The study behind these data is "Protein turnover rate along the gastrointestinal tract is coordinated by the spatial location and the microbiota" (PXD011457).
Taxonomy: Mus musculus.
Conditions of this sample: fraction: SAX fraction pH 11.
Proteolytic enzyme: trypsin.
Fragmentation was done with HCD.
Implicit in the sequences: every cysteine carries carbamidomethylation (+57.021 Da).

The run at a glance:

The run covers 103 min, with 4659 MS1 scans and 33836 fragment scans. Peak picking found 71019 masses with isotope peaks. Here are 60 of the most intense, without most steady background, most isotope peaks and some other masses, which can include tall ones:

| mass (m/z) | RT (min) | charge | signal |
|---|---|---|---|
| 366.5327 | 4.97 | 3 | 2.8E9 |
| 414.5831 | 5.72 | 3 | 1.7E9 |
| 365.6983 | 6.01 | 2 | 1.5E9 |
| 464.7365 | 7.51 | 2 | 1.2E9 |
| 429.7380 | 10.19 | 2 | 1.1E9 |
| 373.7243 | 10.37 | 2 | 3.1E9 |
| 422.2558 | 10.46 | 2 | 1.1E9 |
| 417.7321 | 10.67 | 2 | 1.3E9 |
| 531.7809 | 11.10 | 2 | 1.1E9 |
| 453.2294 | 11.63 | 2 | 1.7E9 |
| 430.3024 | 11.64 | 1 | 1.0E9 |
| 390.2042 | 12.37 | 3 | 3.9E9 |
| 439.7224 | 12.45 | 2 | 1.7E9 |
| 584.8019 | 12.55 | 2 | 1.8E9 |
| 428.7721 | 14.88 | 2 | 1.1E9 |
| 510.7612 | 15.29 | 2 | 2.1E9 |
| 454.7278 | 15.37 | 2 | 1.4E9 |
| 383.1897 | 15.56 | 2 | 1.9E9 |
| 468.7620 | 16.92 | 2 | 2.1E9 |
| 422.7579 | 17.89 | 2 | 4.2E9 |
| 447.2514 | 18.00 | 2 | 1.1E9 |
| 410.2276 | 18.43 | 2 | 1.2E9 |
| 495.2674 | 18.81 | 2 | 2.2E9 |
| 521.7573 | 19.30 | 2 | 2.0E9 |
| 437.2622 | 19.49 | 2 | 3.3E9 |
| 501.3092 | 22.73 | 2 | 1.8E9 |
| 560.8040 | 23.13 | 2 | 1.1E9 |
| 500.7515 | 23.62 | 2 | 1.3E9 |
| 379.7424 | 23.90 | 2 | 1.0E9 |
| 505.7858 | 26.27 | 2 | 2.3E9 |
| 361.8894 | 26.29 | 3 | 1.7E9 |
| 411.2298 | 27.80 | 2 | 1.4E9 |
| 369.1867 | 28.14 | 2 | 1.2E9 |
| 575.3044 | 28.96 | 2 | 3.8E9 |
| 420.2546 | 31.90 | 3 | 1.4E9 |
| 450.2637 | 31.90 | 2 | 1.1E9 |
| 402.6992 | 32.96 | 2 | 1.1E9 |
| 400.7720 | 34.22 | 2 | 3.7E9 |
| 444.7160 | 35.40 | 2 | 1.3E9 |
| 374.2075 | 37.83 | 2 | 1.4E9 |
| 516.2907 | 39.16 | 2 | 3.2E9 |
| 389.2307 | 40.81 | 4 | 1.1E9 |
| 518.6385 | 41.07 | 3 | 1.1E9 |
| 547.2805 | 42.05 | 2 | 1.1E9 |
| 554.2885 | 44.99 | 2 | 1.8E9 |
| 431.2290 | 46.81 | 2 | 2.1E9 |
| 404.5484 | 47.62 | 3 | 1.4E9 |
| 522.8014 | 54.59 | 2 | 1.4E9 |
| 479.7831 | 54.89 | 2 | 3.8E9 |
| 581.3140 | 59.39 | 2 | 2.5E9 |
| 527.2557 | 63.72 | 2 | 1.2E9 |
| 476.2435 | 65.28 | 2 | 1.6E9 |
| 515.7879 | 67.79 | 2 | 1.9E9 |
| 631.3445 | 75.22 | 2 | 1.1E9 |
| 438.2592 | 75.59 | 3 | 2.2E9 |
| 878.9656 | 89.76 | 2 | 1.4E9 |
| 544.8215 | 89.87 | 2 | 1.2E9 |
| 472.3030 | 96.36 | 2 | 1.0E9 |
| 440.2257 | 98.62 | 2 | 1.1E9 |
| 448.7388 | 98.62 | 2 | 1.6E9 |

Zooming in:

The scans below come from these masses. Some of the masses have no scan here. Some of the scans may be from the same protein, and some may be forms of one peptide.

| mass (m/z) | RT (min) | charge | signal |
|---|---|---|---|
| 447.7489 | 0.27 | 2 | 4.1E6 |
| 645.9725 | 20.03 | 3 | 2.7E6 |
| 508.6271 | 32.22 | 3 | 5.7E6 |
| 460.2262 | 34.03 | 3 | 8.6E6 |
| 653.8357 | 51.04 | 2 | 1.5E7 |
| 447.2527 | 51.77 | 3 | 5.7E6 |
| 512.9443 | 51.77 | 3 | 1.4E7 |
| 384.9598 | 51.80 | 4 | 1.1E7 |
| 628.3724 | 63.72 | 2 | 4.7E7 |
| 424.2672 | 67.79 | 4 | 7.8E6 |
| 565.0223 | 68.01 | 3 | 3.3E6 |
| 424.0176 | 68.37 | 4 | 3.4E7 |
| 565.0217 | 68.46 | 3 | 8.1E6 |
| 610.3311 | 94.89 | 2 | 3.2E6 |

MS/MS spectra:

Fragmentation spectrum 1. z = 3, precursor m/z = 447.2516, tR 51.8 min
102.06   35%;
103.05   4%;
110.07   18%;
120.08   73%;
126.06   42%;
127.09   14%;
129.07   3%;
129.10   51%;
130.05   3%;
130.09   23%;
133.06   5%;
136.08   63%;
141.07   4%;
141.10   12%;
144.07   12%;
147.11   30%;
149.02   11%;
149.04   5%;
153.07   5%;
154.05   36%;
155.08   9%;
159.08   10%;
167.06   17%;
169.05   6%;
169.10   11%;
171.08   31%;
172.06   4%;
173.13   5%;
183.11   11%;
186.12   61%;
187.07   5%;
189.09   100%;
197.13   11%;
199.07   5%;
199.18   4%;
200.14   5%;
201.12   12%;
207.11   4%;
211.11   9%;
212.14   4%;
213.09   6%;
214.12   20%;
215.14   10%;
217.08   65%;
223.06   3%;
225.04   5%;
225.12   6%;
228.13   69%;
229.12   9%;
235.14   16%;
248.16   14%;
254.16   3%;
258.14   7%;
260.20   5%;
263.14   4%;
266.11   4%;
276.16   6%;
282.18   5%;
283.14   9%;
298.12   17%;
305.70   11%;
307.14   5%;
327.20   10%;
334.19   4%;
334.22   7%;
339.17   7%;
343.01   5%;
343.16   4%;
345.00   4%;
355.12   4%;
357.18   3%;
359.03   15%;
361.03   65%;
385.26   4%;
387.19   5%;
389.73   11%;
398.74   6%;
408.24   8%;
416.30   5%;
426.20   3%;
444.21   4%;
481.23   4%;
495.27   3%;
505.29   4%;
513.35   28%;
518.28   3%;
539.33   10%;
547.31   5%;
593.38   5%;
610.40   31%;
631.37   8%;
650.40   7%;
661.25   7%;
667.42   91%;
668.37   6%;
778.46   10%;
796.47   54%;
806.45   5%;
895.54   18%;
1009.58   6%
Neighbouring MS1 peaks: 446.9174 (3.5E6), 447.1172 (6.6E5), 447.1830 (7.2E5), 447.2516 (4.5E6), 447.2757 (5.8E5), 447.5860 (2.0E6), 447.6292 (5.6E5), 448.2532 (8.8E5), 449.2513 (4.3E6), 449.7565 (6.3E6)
Peaks accounted for: none made
Matches: no confident match

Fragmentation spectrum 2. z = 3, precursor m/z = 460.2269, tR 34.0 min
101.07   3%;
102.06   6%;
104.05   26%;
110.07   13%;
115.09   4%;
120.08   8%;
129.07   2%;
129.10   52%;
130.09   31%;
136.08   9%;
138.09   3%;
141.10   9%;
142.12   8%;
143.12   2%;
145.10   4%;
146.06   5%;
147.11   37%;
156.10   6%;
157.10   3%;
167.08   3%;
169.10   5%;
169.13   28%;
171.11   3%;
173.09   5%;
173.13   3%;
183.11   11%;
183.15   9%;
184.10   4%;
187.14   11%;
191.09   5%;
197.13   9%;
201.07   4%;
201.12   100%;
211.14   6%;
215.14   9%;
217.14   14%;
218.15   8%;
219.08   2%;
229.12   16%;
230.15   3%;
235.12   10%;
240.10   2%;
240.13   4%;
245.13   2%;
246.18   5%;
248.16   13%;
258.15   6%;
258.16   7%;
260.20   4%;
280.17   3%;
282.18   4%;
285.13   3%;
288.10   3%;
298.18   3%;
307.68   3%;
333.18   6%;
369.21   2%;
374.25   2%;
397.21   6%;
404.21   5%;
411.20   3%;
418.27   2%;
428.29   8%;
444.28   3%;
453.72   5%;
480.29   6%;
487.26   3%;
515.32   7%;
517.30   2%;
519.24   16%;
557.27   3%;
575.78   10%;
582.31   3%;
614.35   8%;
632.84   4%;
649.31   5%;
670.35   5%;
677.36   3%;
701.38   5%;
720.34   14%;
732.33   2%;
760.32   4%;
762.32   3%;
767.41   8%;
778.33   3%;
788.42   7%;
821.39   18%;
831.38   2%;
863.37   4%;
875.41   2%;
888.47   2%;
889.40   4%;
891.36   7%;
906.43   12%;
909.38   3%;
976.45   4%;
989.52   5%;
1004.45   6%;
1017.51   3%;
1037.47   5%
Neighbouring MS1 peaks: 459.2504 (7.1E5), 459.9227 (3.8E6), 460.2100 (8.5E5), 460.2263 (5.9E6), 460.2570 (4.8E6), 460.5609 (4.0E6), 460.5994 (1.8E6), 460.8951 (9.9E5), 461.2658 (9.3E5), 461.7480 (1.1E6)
Peaks accounted for:
201.12  a2
129.10  y1-H2O
147.11  y1
130.09  y1-NH3
104.05  immonium M
229.12  b2
519.24  y9++
906.43  y8
575.78  y10++
333.18  y3
102.06  immonium E
258.15  y2-H2O
1037.47  y9
453.72  y8++
889.40  y8-NH3
677.36  y6
Matches: {"DLLMNDRSTGEK": "99%"}
Source protein: Sister chromatid cohesion protein PDS5 homolog A (Pds5a, Q6A026)

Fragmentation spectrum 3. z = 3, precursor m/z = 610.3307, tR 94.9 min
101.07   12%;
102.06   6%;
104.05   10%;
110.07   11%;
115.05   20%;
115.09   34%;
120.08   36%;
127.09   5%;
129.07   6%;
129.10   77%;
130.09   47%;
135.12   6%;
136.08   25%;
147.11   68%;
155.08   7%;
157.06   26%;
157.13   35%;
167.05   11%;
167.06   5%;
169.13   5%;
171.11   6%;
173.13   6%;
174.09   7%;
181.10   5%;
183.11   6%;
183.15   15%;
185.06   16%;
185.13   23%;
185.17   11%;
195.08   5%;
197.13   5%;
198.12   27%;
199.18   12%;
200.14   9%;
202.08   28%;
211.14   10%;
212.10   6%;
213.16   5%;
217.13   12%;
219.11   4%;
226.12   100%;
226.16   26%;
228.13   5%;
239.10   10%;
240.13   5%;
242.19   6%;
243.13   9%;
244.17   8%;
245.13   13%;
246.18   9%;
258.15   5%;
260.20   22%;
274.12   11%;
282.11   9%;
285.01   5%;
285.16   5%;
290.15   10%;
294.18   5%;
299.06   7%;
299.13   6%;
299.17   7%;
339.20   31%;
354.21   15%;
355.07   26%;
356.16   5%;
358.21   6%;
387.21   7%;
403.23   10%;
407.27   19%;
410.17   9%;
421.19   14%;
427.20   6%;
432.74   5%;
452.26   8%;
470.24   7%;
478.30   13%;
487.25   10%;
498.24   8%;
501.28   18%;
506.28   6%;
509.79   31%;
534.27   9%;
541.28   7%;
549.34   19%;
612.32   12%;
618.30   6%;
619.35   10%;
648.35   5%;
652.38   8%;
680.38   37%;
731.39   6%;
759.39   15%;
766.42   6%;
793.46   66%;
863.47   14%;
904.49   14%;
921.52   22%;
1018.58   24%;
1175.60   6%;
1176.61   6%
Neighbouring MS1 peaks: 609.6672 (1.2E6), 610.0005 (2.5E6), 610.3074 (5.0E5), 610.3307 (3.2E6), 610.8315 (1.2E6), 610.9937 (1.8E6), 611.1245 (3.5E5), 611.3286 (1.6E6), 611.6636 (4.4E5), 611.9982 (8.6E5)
Peaks accounted for:
129.10  y1-H2O
147.11  y1
130.09  y1-NH3
120.08  immonium F
157.13  a2
185.13  b2
863.47  y7
101.07  immonium Q
619.35  y5
104.05  immonium M
246.18  y2
652.38  b6
299.17  b3
102.06  immonium E
766.42  y6
Matches: {"LANPKQPTN[Deamidated]PFLEMVK via the M+1 peak": "65%", "LANPKQPTNPFLEMVK via the M+2 peak": "25%"}
Source protein: Sister chromatid cohesion protein PDS5 homolog A (Pds5a, Q6A026)

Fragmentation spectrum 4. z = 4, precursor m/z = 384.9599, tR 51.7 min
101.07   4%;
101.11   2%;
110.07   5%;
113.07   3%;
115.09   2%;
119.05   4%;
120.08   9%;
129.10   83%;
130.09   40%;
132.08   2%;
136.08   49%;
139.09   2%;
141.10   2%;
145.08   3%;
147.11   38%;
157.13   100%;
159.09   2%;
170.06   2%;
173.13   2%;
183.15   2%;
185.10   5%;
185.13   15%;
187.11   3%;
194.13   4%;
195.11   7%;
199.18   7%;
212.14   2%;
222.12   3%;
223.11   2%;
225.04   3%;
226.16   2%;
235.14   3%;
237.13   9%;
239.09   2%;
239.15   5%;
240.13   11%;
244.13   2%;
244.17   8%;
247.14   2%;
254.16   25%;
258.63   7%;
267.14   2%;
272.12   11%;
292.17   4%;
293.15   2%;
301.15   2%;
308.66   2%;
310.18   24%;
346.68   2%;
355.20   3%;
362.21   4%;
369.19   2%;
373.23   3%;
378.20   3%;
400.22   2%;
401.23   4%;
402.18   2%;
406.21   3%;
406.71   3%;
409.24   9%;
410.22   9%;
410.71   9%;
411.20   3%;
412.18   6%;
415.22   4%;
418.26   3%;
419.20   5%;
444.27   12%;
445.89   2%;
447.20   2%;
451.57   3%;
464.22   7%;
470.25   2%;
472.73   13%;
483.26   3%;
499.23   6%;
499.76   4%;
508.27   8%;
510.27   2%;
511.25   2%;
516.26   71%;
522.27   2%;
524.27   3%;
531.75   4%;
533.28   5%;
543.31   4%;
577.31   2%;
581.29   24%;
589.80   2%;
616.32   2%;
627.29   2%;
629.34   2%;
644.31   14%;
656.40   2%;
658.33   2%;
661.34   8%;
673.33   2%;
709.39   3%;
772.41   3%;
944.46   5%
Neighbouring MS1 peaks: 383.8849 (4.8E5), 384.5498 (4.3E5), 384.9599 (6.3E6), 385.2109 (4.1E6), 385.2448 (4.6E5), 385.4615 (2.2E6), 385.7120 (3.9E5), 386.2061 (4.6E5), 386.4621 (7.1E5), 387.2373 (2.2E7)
Peaks accounted for:
157.13  a2
129.10  y1-H2O
516.26  int(PRFD)
136.08  immonium Y
130.09  y1-NH3
147.11  y1
254.16  int(PR)
310.18  y2
581.29  y5
185.13  b2
644.31  int(PRFDQ)
272.12  int(GDV)
410.71  y7-NH3++
409.24  y3
237.13  y6+++
410.22  y7-H2O++
120.08  immonium F
419.20  int(RFD)
101.07  immonium Q
292.17  y2-H2O
401.23  int(PRF)
709.39  y6
772.41  int(PRFDQK)
355.20  y6++
524.27  y4
451.57  y11+++
346.68  y6-NH3++
400.22  int(KGDV)
301.15  int(KGD)
470.25  b8-NH3++
101.11  immonium K
293.15  y2-NH3
Matches: {"ALPRFDQKGDVYK": "99%"}
Source protein: Lipoamide acyltransferase component of branched-chain alpha-keto acid dehydrogenase complex, mitochondrial (Dbt, P53395)

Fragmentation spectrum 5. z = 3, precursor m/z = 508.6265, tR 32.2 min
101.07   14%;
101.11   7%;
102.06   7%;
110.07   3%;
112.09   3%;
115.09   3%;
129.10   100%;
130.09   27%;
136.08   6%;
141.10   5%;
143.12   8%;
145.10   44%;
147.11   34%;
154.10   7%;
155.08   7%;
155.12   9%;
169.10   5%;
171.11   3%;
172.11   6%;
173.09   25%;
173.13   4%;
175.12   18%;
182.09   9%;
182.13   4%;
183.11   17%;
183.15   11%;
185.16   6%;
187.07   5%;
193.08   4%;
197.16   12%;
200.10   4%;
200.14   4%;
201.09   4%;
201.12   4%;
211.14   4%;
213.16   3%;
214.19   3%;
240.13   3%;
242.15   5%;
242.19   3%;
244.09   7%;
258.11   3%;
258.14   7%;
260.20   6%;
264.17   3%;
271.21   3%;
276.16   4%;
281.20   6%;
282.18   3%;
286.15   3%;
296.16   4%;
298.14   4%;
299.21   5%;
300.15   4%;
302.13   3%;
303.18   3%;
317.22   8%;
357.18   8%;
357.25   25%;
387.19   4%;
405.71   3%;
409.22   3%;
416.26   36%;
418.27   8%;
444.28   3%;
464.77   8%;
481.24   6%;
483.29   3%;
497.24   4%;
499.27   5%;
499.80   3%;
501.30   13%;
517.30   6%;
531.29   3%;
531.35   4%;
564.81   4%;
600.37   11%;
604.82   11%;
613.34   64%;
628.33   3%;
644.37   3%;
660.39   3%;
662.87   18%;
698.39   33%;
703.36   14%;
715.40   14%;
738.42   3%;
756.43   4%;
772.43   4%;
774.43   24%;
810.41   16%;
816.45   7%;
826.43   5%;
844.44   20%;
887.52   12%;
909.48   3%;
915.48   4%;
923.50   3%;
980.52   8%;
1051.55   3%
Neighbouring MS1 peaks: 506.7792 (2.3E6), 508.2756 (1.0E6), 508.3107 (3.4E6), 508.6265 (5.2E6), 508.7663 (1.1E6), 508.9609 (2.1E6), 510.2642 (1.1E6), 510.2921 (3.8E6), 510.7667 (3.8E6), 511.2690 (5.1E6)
Peaks accounted for:
613.34  y10++
416.26  y3
698.39  y12++
175.12  y1
662.87  y11++
183.11  b2-NH3
101.07  immonium Q
604.82  y10-NH3++
464.77  y7++
357.18  int(QID)
102.06  immonium E
101.11  a1
281.20  b3-H2O
299.21  b3
141.10  b3-H2O++
200.14  b2
182.13  b2-H2O
564.81  y9++
298.14  int(PAE)
772.43  y6
282.18  b3-NH3
112.09  immonium R-NH3
286.15  y2-NH3
271.21  a3
531.29  y4
644.37  y5
409.22  y10+++
303.18  y2
Matches: {"KAVPAERQIDLQR": "99%"}
Source protein: Sister chromatid cohesion protein PDS5 homolog A (Pds5a, Q6A026)
Apparently also in the isolation window: KINELTGIK/2 at m/z 508.31, with y1 147.11, b2 242.19, y2 260.20, y3 317.22, y4 418.27, y5 531.35, y6 660.39, b7 756.43, y7 774.43, y8 887.52

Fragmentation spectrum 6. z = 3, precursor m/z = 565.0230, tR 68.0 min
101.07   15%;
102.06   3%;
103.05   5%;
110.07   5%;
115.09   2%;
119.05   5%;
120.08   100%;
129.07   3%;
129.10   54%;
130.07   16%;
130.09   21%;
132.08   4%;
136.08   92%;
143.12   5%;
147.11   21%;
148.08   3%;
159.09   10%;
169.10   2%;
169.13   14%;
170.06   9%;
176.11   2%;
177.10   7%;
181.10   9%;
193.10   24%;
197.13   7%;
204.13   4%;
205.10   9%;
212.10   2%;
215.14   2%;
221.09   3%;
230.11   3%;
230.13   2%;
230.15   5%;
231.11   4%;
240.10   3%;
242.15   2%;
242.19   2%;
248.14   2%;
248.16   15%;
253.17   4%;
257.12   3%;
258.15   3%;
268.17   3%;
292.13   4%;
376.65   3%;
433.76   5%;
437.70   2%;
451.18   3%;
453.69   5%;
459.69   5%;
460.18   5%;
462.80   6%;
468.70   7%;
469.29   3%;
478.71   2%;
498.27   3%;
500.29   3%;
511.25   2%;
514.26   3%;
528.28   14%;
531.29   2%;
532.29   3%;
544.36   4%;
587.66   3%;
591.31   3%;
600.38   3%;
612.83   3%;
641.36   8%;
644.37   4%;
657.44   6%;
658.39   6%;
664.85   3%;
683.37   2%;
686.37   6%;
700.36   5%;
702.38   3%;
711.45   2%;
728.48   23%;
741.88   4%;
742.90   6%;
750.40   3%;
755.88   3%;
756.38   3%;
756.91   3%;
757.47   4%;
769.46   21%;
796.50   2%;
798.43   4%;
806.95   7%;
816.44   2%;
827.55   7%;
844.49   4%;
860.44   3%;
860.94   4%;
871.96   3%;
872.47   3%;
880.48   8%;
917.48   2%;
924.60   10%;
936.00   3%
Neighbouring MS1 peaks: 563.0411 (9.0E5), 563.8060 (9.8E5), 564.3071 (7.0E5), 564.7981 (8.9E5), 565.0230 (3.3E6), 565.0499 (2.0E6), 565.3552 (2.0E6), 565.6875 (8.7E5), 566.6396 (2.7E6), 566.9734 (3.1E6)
Peaks accounted for:
129.10  y1-H2O
728.48  y7
130.09  y1-NH3
769.46  b6
147.11  y1
528.28  b4
924.60  y9
641.36  b5
827.55  y8
657.44  y6
462.80  y9++
433.76  b7++
253.17  b2-NH3
544.36  y5
500.29  a4
102.06  immonium E
711.45  y7-NH3
242.19  y2-H2O
511.25  b4-NH3
Matches: {"LREELKPVALARGIK": "99%"}
Source protein: Lipoamide acyltransferase component of branched-chain alpha-keto acid dehydrogenase complex, mitochondrial (Dbt, P53395)

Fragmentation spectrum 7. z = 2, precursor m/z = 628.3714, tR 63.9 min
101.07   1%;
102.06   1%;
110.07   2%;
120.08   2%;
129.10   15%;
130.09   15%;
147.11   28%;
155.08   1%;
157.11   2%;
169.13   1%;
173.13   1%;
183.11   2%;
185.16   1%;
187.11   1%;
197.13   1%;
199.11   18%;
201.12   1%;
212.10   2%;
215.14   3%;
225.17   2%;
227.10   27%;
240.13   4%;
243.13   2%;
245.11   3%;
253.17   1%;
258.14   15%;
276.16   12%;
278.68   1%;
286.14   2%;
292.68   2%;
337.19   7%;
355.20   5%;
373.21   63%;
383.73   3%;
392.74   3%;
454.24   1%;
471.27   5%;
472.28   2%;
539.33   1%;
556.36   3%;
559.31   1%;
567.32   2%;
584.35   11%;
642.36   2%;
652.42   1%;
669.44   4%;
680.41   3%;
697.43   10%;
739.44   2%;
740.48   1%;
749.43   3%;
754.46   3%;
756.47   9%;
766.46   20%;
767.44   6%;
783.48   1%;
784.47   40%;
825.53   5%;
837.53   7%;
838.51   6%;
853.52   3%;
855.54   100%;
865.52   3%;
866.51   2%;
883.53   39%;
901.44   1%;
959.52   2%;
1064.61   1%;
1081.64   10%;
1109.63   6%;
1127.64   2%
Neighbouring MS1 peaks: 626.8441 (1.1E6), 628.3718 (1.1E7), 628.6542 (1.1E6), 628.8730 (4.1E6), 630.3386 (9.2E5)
Peaks accounted for:
855.54  a8
373.21  y3
784.47  b7
883.53  b8
147.11  y1
227.10  int(PE)
766.46  b7-H2O
199.11  int(PE-CO)
130.09  y1-NH3
129.10  y1-H2O
258.14  y2-H2O
276.16  y2
584.35  b5
697.43  b6
1081.64  a10
756.47  a7
1109.63  b10
767.44  b7-NH3
355.20  y3-H2O
471.27  b4
669.44  a6
383.73  b7-H2O++
556.36  a5
392.74  b7++
680.41  b6-NH3
865.52  b8-H2O
183.11  int(SL-H2O)
472.28  y4
567.32  b5-NH3
292.68  b5++
866.51  b8-NH3
201.12  int(SL)
197.13  int(VP)
187.11  int(SV)
102.06  immonium E
253.17  b2-NH3
169.13  int(VP-CO)
173.13  int(SL-CO)
559.31  y5
454.24  b4-NH3
Matches: {"RLNSLLSVPEK": "99%"}
Source protein: C1GALT1-specific chaperone 1 (C1galt1c1, Q9JMG2)

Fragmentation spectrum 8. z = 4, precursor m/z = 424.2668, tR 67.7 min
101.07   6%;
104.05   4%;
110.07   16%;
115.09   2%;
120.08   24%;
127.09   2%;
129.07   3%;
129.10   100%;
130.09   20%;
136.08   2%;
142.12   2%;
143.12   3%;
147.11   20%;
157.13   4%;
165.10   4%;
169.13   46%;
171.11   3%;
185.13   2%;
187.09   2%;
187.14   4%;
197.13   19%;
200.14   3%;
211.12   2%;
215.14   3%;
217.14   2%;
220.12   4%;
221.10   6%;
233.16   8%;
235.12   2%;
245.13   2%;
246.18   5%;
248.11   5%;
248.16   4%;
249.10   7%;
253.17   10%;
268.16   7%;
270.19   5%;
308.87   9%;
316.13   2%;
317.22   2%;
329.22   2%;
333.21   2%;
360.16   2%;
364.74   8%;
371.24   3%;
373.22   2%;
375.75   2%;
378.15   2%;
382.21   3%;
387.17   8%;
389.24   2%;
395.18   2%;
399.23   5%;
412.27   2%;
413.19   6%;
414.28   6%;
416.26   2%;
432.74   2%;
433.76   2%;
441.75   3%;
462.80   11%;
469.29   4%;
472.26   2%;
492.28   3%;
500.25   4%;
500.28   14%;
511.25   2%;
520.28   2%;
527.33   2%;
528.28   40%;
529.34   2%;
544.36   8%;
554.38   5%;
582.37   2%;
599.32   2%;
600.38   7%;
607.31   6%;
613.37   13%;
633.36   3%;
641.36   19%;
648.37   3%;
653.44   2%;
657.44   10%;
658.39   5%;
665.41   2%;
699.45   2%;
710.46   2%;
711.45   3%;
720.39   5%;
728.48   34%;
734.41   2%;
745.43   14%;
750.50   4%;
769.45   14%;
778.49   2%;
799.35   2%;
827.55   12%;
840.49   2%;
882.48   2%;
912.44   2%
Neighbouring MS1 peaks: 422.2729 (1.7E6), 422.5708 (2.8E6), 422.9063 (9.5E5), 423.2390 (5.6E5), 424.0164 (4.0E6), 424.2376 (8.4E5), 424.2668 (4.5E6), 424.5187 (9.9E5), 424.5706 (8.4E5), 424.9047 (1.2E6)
Peaks accounted for:
129.10  y1-H2O
528.28  b4
728.48  y7
147.11  y1
130.09  y1-NH3
641.36  b5
769.45  b6
500.28  a4
613.37  a5
827.55  y8
462.80  y9++
253.17  b2-NH3
657.44  y6
308.87  y9+++
544.36  y5
364.74  y7++
268.16  int(PVA)
414.28  y8++
270.19  b2
399.23  b3
711.45  y7-NH3
371.24  a3
382.21  b3-NH3
511.25  b4-NH3
127.09  b2-NH3++
412.27  int(ALAR)
527.33  y14+++
433.76  b7++
329.22  y6++
317.22  y3
Matches: {"LREELKPVALARGIK via the M+1 peak": "99%"}
Source protein: Lipoamide acyltransferase component of branched-chain alpha-keto acid dehydrogenase complex, mitochondrial (Dbt, P53395)

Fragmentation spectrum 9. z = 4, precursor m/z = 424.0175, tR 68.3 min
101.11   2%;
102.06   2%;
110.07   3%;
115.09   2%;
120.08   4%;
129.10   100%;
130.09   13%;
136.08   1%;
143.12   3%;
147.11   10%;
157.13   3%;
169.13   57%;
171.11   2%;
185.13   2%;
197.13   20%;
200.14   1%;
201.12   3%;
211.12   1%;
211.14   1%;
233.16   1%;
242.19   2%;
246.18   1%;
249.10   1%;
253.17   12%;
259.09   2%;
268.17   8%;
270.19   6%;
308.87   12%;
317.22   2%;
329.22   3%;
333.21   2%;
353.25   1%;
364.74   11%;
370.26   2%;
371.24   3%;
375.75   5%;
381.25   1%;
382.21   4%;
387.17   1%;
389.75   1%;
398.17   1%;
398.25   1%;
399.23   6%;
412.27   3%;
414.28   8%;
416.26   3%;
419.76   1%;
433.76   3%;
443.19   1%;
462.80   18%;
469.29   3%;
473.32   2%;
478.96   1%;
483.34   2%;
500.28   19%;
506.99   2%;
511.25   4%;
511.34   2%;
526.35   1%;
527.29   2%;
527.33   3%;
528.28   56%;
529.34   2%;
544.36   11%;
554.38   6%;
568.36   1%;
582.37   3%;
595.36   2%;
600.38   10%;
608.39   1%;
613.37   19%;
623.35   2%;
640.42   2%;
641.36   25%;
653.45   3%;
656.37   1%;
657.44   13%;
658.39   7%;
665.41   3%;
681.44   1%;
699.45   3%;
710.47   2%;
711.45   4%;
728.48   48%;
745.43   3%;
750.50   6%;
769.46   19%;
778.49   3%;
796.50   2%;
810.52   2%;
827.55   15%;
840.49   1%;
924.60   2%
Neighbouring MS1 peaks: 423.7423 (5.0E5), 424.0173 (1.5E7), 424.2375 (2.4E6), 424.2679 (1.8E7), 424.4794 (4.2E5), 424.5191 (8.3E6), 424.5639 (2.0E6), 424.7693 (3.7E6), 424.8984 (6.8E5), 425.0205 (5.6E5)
Same neutral mass as scan 6, at another charge and at about the same time. Shared peaks include scan 6's b7++, y1, y5, y6, y7, y8, y9 and y9++.
Peaks accounted for:
129.10  y1-H2O
169.13  int(PV-CO)
528.28  b4
728.48  y7
641.36  b5
197.13  int(PV)
500.28  a4
769.46  b6
613.37  a5
462.80  y9++
827.55  y8
130.09  y1-NH3
657.44  y6
253.17  b2-NH3
308.87  y9+++
544.36  y5
364.74  y7++
147.11  y1
268.17  int(PVA)
414.28  y8++
399.23  b3
270.19  b2
511.25  b4-NH3
382.21  b3-NH3
711.45  y7-NH3
371.24  a3
143.12  int(VA-CO)
157.13  int(AL-CO)
527.33  y14+++
433.76  b7++
412.27  int(ALAR)
329.22  y6++
171.11  int(VA)
242.19  y2-H2O
185.13  int(AL)
473.32  y4
924.60  y9
101.11  immonium K
317.22  y3
810.52  y8-NH3
640.42  y6-NH3
259.09  int(EE)
623.35  b5-H2O
102.06  immonium E
419.76  parent-NH3++++
398.25  int(LARG)
608.39  int(PVALAR)
381.25  int(PVAL)
Matches: {"LREELKPVALARGIK": "99%"}
Source protein: Lipoamide acyltransferase component of branched-chain alpha-keto acid dehydrogenase complex, mitochondrial (Dbt, P53395)

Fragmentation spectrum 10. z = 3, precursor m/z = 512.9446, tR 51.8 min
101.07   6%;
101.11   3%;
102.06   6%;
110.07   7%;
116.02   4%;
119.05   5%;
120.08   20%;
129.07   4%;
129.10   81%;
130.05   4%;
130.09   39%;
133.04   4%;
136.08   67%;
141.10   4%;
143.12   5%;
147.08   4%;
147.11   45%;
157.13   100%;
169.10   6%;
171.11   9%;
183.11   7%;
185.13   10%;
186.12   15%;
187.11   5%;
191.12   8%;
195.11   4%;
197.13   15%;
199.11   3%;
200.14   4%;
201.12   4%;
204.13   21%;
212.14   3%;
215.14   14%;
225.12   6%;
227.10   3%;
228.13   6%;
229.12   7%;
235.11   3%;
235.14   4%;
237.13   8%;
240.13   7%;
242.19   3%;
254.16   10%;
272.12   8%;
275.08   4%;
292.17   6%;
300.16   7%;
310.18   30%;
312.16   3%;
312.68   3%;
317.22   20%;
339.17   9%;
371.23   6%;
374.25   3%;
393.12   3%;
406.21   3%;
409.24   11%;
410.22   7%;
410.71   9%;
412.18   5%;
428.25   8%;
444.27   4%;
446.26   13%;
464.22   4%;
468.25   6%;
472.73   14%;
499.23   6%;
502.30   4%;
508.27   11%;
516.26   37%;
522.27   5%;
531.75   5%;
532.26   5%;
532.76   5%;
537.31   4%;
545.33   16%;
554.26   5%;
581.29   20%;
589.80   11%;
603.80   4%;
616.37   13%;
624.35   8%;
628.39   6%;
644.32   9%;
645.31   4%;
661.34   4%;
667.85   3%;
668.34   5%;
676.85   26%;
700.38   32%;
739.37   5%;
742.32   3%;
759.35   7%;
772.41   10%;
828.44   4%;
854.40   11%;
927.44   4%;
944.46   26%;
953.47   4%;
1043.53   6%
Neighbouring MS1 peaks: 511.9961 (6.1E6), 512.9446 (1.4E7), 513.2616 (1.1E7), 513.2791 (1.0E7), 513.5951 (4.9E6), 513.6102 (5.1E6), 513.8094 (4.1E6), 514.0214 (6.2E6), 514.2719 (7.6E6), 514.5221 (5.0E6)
Same neutral mass as scan 4, at another charge and at about the same time. The peaks in common include that scan's b2, y1, y2, y3 and y5.
Peaks accounted for:
157.13  a2
129.10  y1-H2O
136.08  immonium Y
147.11  y1
130.09  y1-NH3
516.26  int(PRFD)
700.38  b6
310.18  y2
676.85  y11++
120.08  immonium F
581.29  y5
409.24  y3
185.13  b2
772.41  int(PRFDQK)
644.32  int(PRFDQ)
410.71  y7-NH3++
272.12  int(GDV)
410.22  y7-H2O++
292.17  y2-H2O
101.07  immonium Q
668.34  y11-NH3++
147.08  y2-NH3++
828.44  b7
101.11  immonium K
667.85  y11-H2O++
Matches: {"ALPRFDQKGDVYK": "99%"}
Source protein: Lipoamide acyltransferase component of branched-chain alpha-keto acid dehydrogenase complex, mitochondrial (Dbt, P53395)
Apparently also in the isolation window: KIENCNYAVELGK/3 at m/z 513.26, with y2 204.13, b2 242.19, y3 317.22, b3 371.23, y4 446.26, y5 545.33, y6 616.37, b5 645.31, b6 759.35

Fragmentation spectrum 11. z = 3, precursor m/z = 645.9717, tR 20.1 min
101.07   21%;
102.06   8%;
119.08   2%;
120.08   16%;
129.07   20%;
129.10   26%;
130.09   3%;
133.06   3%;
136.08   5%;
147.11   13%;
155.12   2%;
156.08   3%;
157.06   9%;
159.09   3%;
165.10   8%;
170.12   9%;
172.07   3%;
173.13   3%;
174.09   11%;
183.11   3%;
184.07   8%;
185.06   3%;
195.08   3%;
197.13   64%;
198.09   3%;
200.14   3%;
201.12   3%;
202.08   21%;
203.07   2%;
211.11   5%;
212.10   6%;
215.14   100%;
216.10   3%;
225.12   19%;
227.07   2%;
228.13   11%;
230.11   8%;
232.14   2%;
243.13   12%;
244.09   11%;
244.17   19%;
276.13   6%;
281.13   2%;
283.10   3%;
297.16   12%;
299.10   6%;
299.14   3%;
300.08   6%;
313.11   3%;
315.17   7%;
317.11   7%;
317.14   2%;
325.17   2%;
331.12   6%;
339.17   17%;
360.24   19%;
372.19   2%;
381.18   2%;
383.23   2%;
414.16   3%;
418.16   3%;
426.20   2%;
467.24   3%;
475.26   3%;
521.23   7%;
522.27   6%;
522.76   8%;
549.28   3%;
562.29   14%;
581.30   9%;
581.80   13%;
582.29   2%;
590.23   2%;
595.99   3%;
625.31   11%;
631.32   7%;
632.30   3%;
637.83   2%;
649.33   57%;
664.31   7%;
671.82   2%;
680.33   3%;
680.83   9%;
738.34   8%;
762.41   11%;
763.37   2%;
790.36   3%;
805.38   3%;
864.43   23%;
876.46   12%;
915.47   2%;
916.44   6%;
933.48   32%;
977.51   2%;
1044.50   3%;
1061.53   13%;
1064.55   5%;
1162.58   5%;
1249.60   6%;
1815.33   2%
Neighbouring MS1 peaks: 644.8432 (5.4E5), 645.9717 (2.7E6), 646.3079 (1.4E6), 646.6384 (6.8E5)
Peaks accounted for:
215.14  a2
649.33  y6
933.48  y9
129.10  y1-H2O
202.08  int(NS)
101.07  immonium Q
225.12  b2-H2O
360.24  y3
339.17  b3-H2O
562.29  y5
147.11  y1
581.80  y11++
1061.53  y10
243.13  b2
876.46  y8
297.16  int(INS-H2O)
625.31  y12++
174.09  int(NS-CO)
762.41  y7
228.13  int(IN)
244.09  int(DQ)
680.83  y13-NH3++
230.11  int(TQ)
738.34  y14-NH3++
102.06  a1
522.76  y10-NH3++
184.07  int(NS-H2O)
631.32  y6-H2O
315.17  int(INS)
317.11  int(NSD)
212.10  int(TQ-H2O)
331.12  int(SDQ)
299.10  int(NSD-H2O)
522.27  y10-H2O++
916.44  y9-NH3
1249.60  y12
1162.58  y11
198.09  int(QS-H2O)
130.09  y1-NH3
173.13  int(IS-CO)
632.30  y6-NH3
200.14  int(IN-CO)
1044.50  y10-NH3
467.24  y9++
299.14  int(QST-H2O)
680.33  y13-H2O++
313.11  int(SDQ-H2O)
216.10  int(QS)
183.11  int(IS-H2O)
185.06  int(SD-H2O)
418.16  int(SDQS)
475.26  y4
790.36  y15++
172.07  int(GN)
201.12  int(IS)
915.47  y9-H2O
203.07  int(SD)
317.14  int(QST)
325.17  y6++
426.20  b4-H2O
372.19  int(GNIS)
Matches: {"EINSDQSTQGNISSDRGK": "99%"}
Source protein: Sister chromatid cohesion protein PDS5 homolog A (Pds5a, Q6A026)

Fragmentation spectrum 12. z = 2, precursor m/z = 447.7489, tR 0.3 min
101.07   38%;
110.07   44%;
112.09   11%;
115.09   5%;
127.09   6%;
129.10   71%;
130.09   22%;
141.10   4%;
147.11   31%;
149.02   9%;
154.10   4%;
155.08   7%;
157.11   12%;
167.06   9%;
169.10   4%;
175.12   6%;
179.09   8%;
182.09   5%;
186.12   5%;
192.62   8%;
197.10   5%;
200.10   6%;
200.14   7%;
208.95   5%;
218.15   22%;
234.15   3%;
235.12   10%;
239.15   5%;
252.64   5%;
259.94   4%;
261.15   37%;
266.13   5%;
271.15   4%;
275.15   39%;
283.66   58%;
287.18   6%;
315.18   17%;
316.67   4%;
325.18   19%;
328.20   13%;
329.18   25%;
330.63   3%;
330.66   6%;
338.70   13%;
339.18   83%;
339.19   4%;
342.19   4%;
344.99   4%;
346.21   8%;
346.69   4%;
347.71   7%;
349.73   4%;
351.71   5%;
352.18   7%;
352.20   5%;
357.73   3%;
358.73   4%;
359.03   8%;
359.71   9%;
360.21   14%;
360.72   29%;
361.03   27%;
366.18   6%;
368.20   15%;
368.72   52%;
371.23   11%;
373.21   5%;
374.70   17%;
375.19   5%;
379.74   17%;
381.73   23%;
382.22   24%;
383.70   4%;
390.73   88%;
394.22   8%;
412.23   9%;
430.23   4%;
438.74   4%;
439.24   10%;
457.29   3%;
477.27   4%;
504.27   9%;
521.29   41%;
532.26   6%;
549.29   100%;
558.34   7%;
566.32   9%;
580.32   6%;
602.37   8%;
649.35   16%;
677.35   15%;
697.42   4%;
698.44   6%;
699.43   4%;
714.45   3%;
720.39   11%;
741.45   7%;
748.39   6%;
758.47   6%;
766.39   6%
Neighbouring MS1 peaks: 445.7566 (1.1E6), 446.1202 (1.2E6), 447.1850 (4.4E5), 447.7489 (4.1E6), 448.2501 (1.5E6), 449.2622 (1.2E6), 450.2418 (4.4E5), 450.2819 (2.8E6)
Peaks accounted for:
549.29  b5
339.18  b6++
129.10  y1-H2O
110.07  immonium H
521.29  a5
275.15  b5++
101.07  immonium Q
147.11  y1
329.18  y3-NH3
130.09  y1-NH3
218.15  y2
374.70  b7++
315.18  b3
649.35  a6
677.35  b6
328.20  y3-H2O
112.09  immonium R-NH3
720.39  a7
439.24  parent-NH3++
412.23  b4
346.21  y3
394.22  b4-H2O
200.14  y2-H2O
330.66  b6-NH3++
580.32  y5
748.39  b7
287.18  a3
366.18  b7-NH3++
532.26  b5-NH3
197.10  b2-NH3
438.74  parent-H2O++
Matches: {"RGTPHQAK": "99%"}
Source protein: Sister chromatid cohesion protein PDS5 homolog A (Pds5a, Q6A026)

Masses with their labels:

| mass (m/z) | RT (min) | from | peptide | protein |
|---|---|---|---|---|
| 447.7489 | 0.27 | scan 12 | RGTPHQAK | Pds5a |
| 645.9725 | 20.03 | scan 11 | EINSDQSTQGNISSDRGK | Pds5a |
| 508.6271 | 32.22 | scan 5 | KAVPAERQIDLQR | Pds5a |
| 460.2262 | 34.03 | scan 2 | DLLMNDRSTGEK | Pds5a |
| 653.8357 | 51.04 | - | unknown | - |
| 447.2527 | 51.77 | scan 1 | unknown | - |
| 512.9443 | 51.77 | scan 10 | ALPRFDQKGDVYK | Dbt |
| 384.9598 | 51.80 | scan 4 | ALPRFDQKGDVYK | Dbt |
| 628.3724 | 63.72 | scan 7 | RLNSLLSVPEK | C1galt1c1 |
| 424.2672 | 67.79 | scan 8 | LREELKPVALARGIK via the M+1 peak | Dbt |
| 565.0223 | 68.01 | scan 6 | LREELKPVALARGIK | Dbt |
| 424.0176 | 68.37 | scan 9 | LREELKPVALARGIK | Dbt |
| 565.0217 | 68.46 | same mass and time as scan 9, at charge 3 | LREELKPVALARGIK | Dbt |
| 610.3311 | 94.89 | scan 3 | LANPKQPTN[Deamidated]PFLEMVK via the M+1 peak (uncertain) | Pds5a |

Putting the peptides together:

- Scans 2, 3, 5, 11 and 12: 5 peptides of Sister chromatid cohesion protein PDS5 homolog A (Pds5a, Q6A026). These scans cover residues 596-611, 729-736, 805-816, 1219-1236 and 1320-1332 of its 1332 residues.
- Scans 4, 6, 8, 9 and 10: 2 peptides of Lipoamide acyltransferase component of branched-chain alpha-keto acid dehydrogenase complex, mitochondrial (Dbt, P53395). These scans cover residues 290-304 and 428-440 of its 482 residues.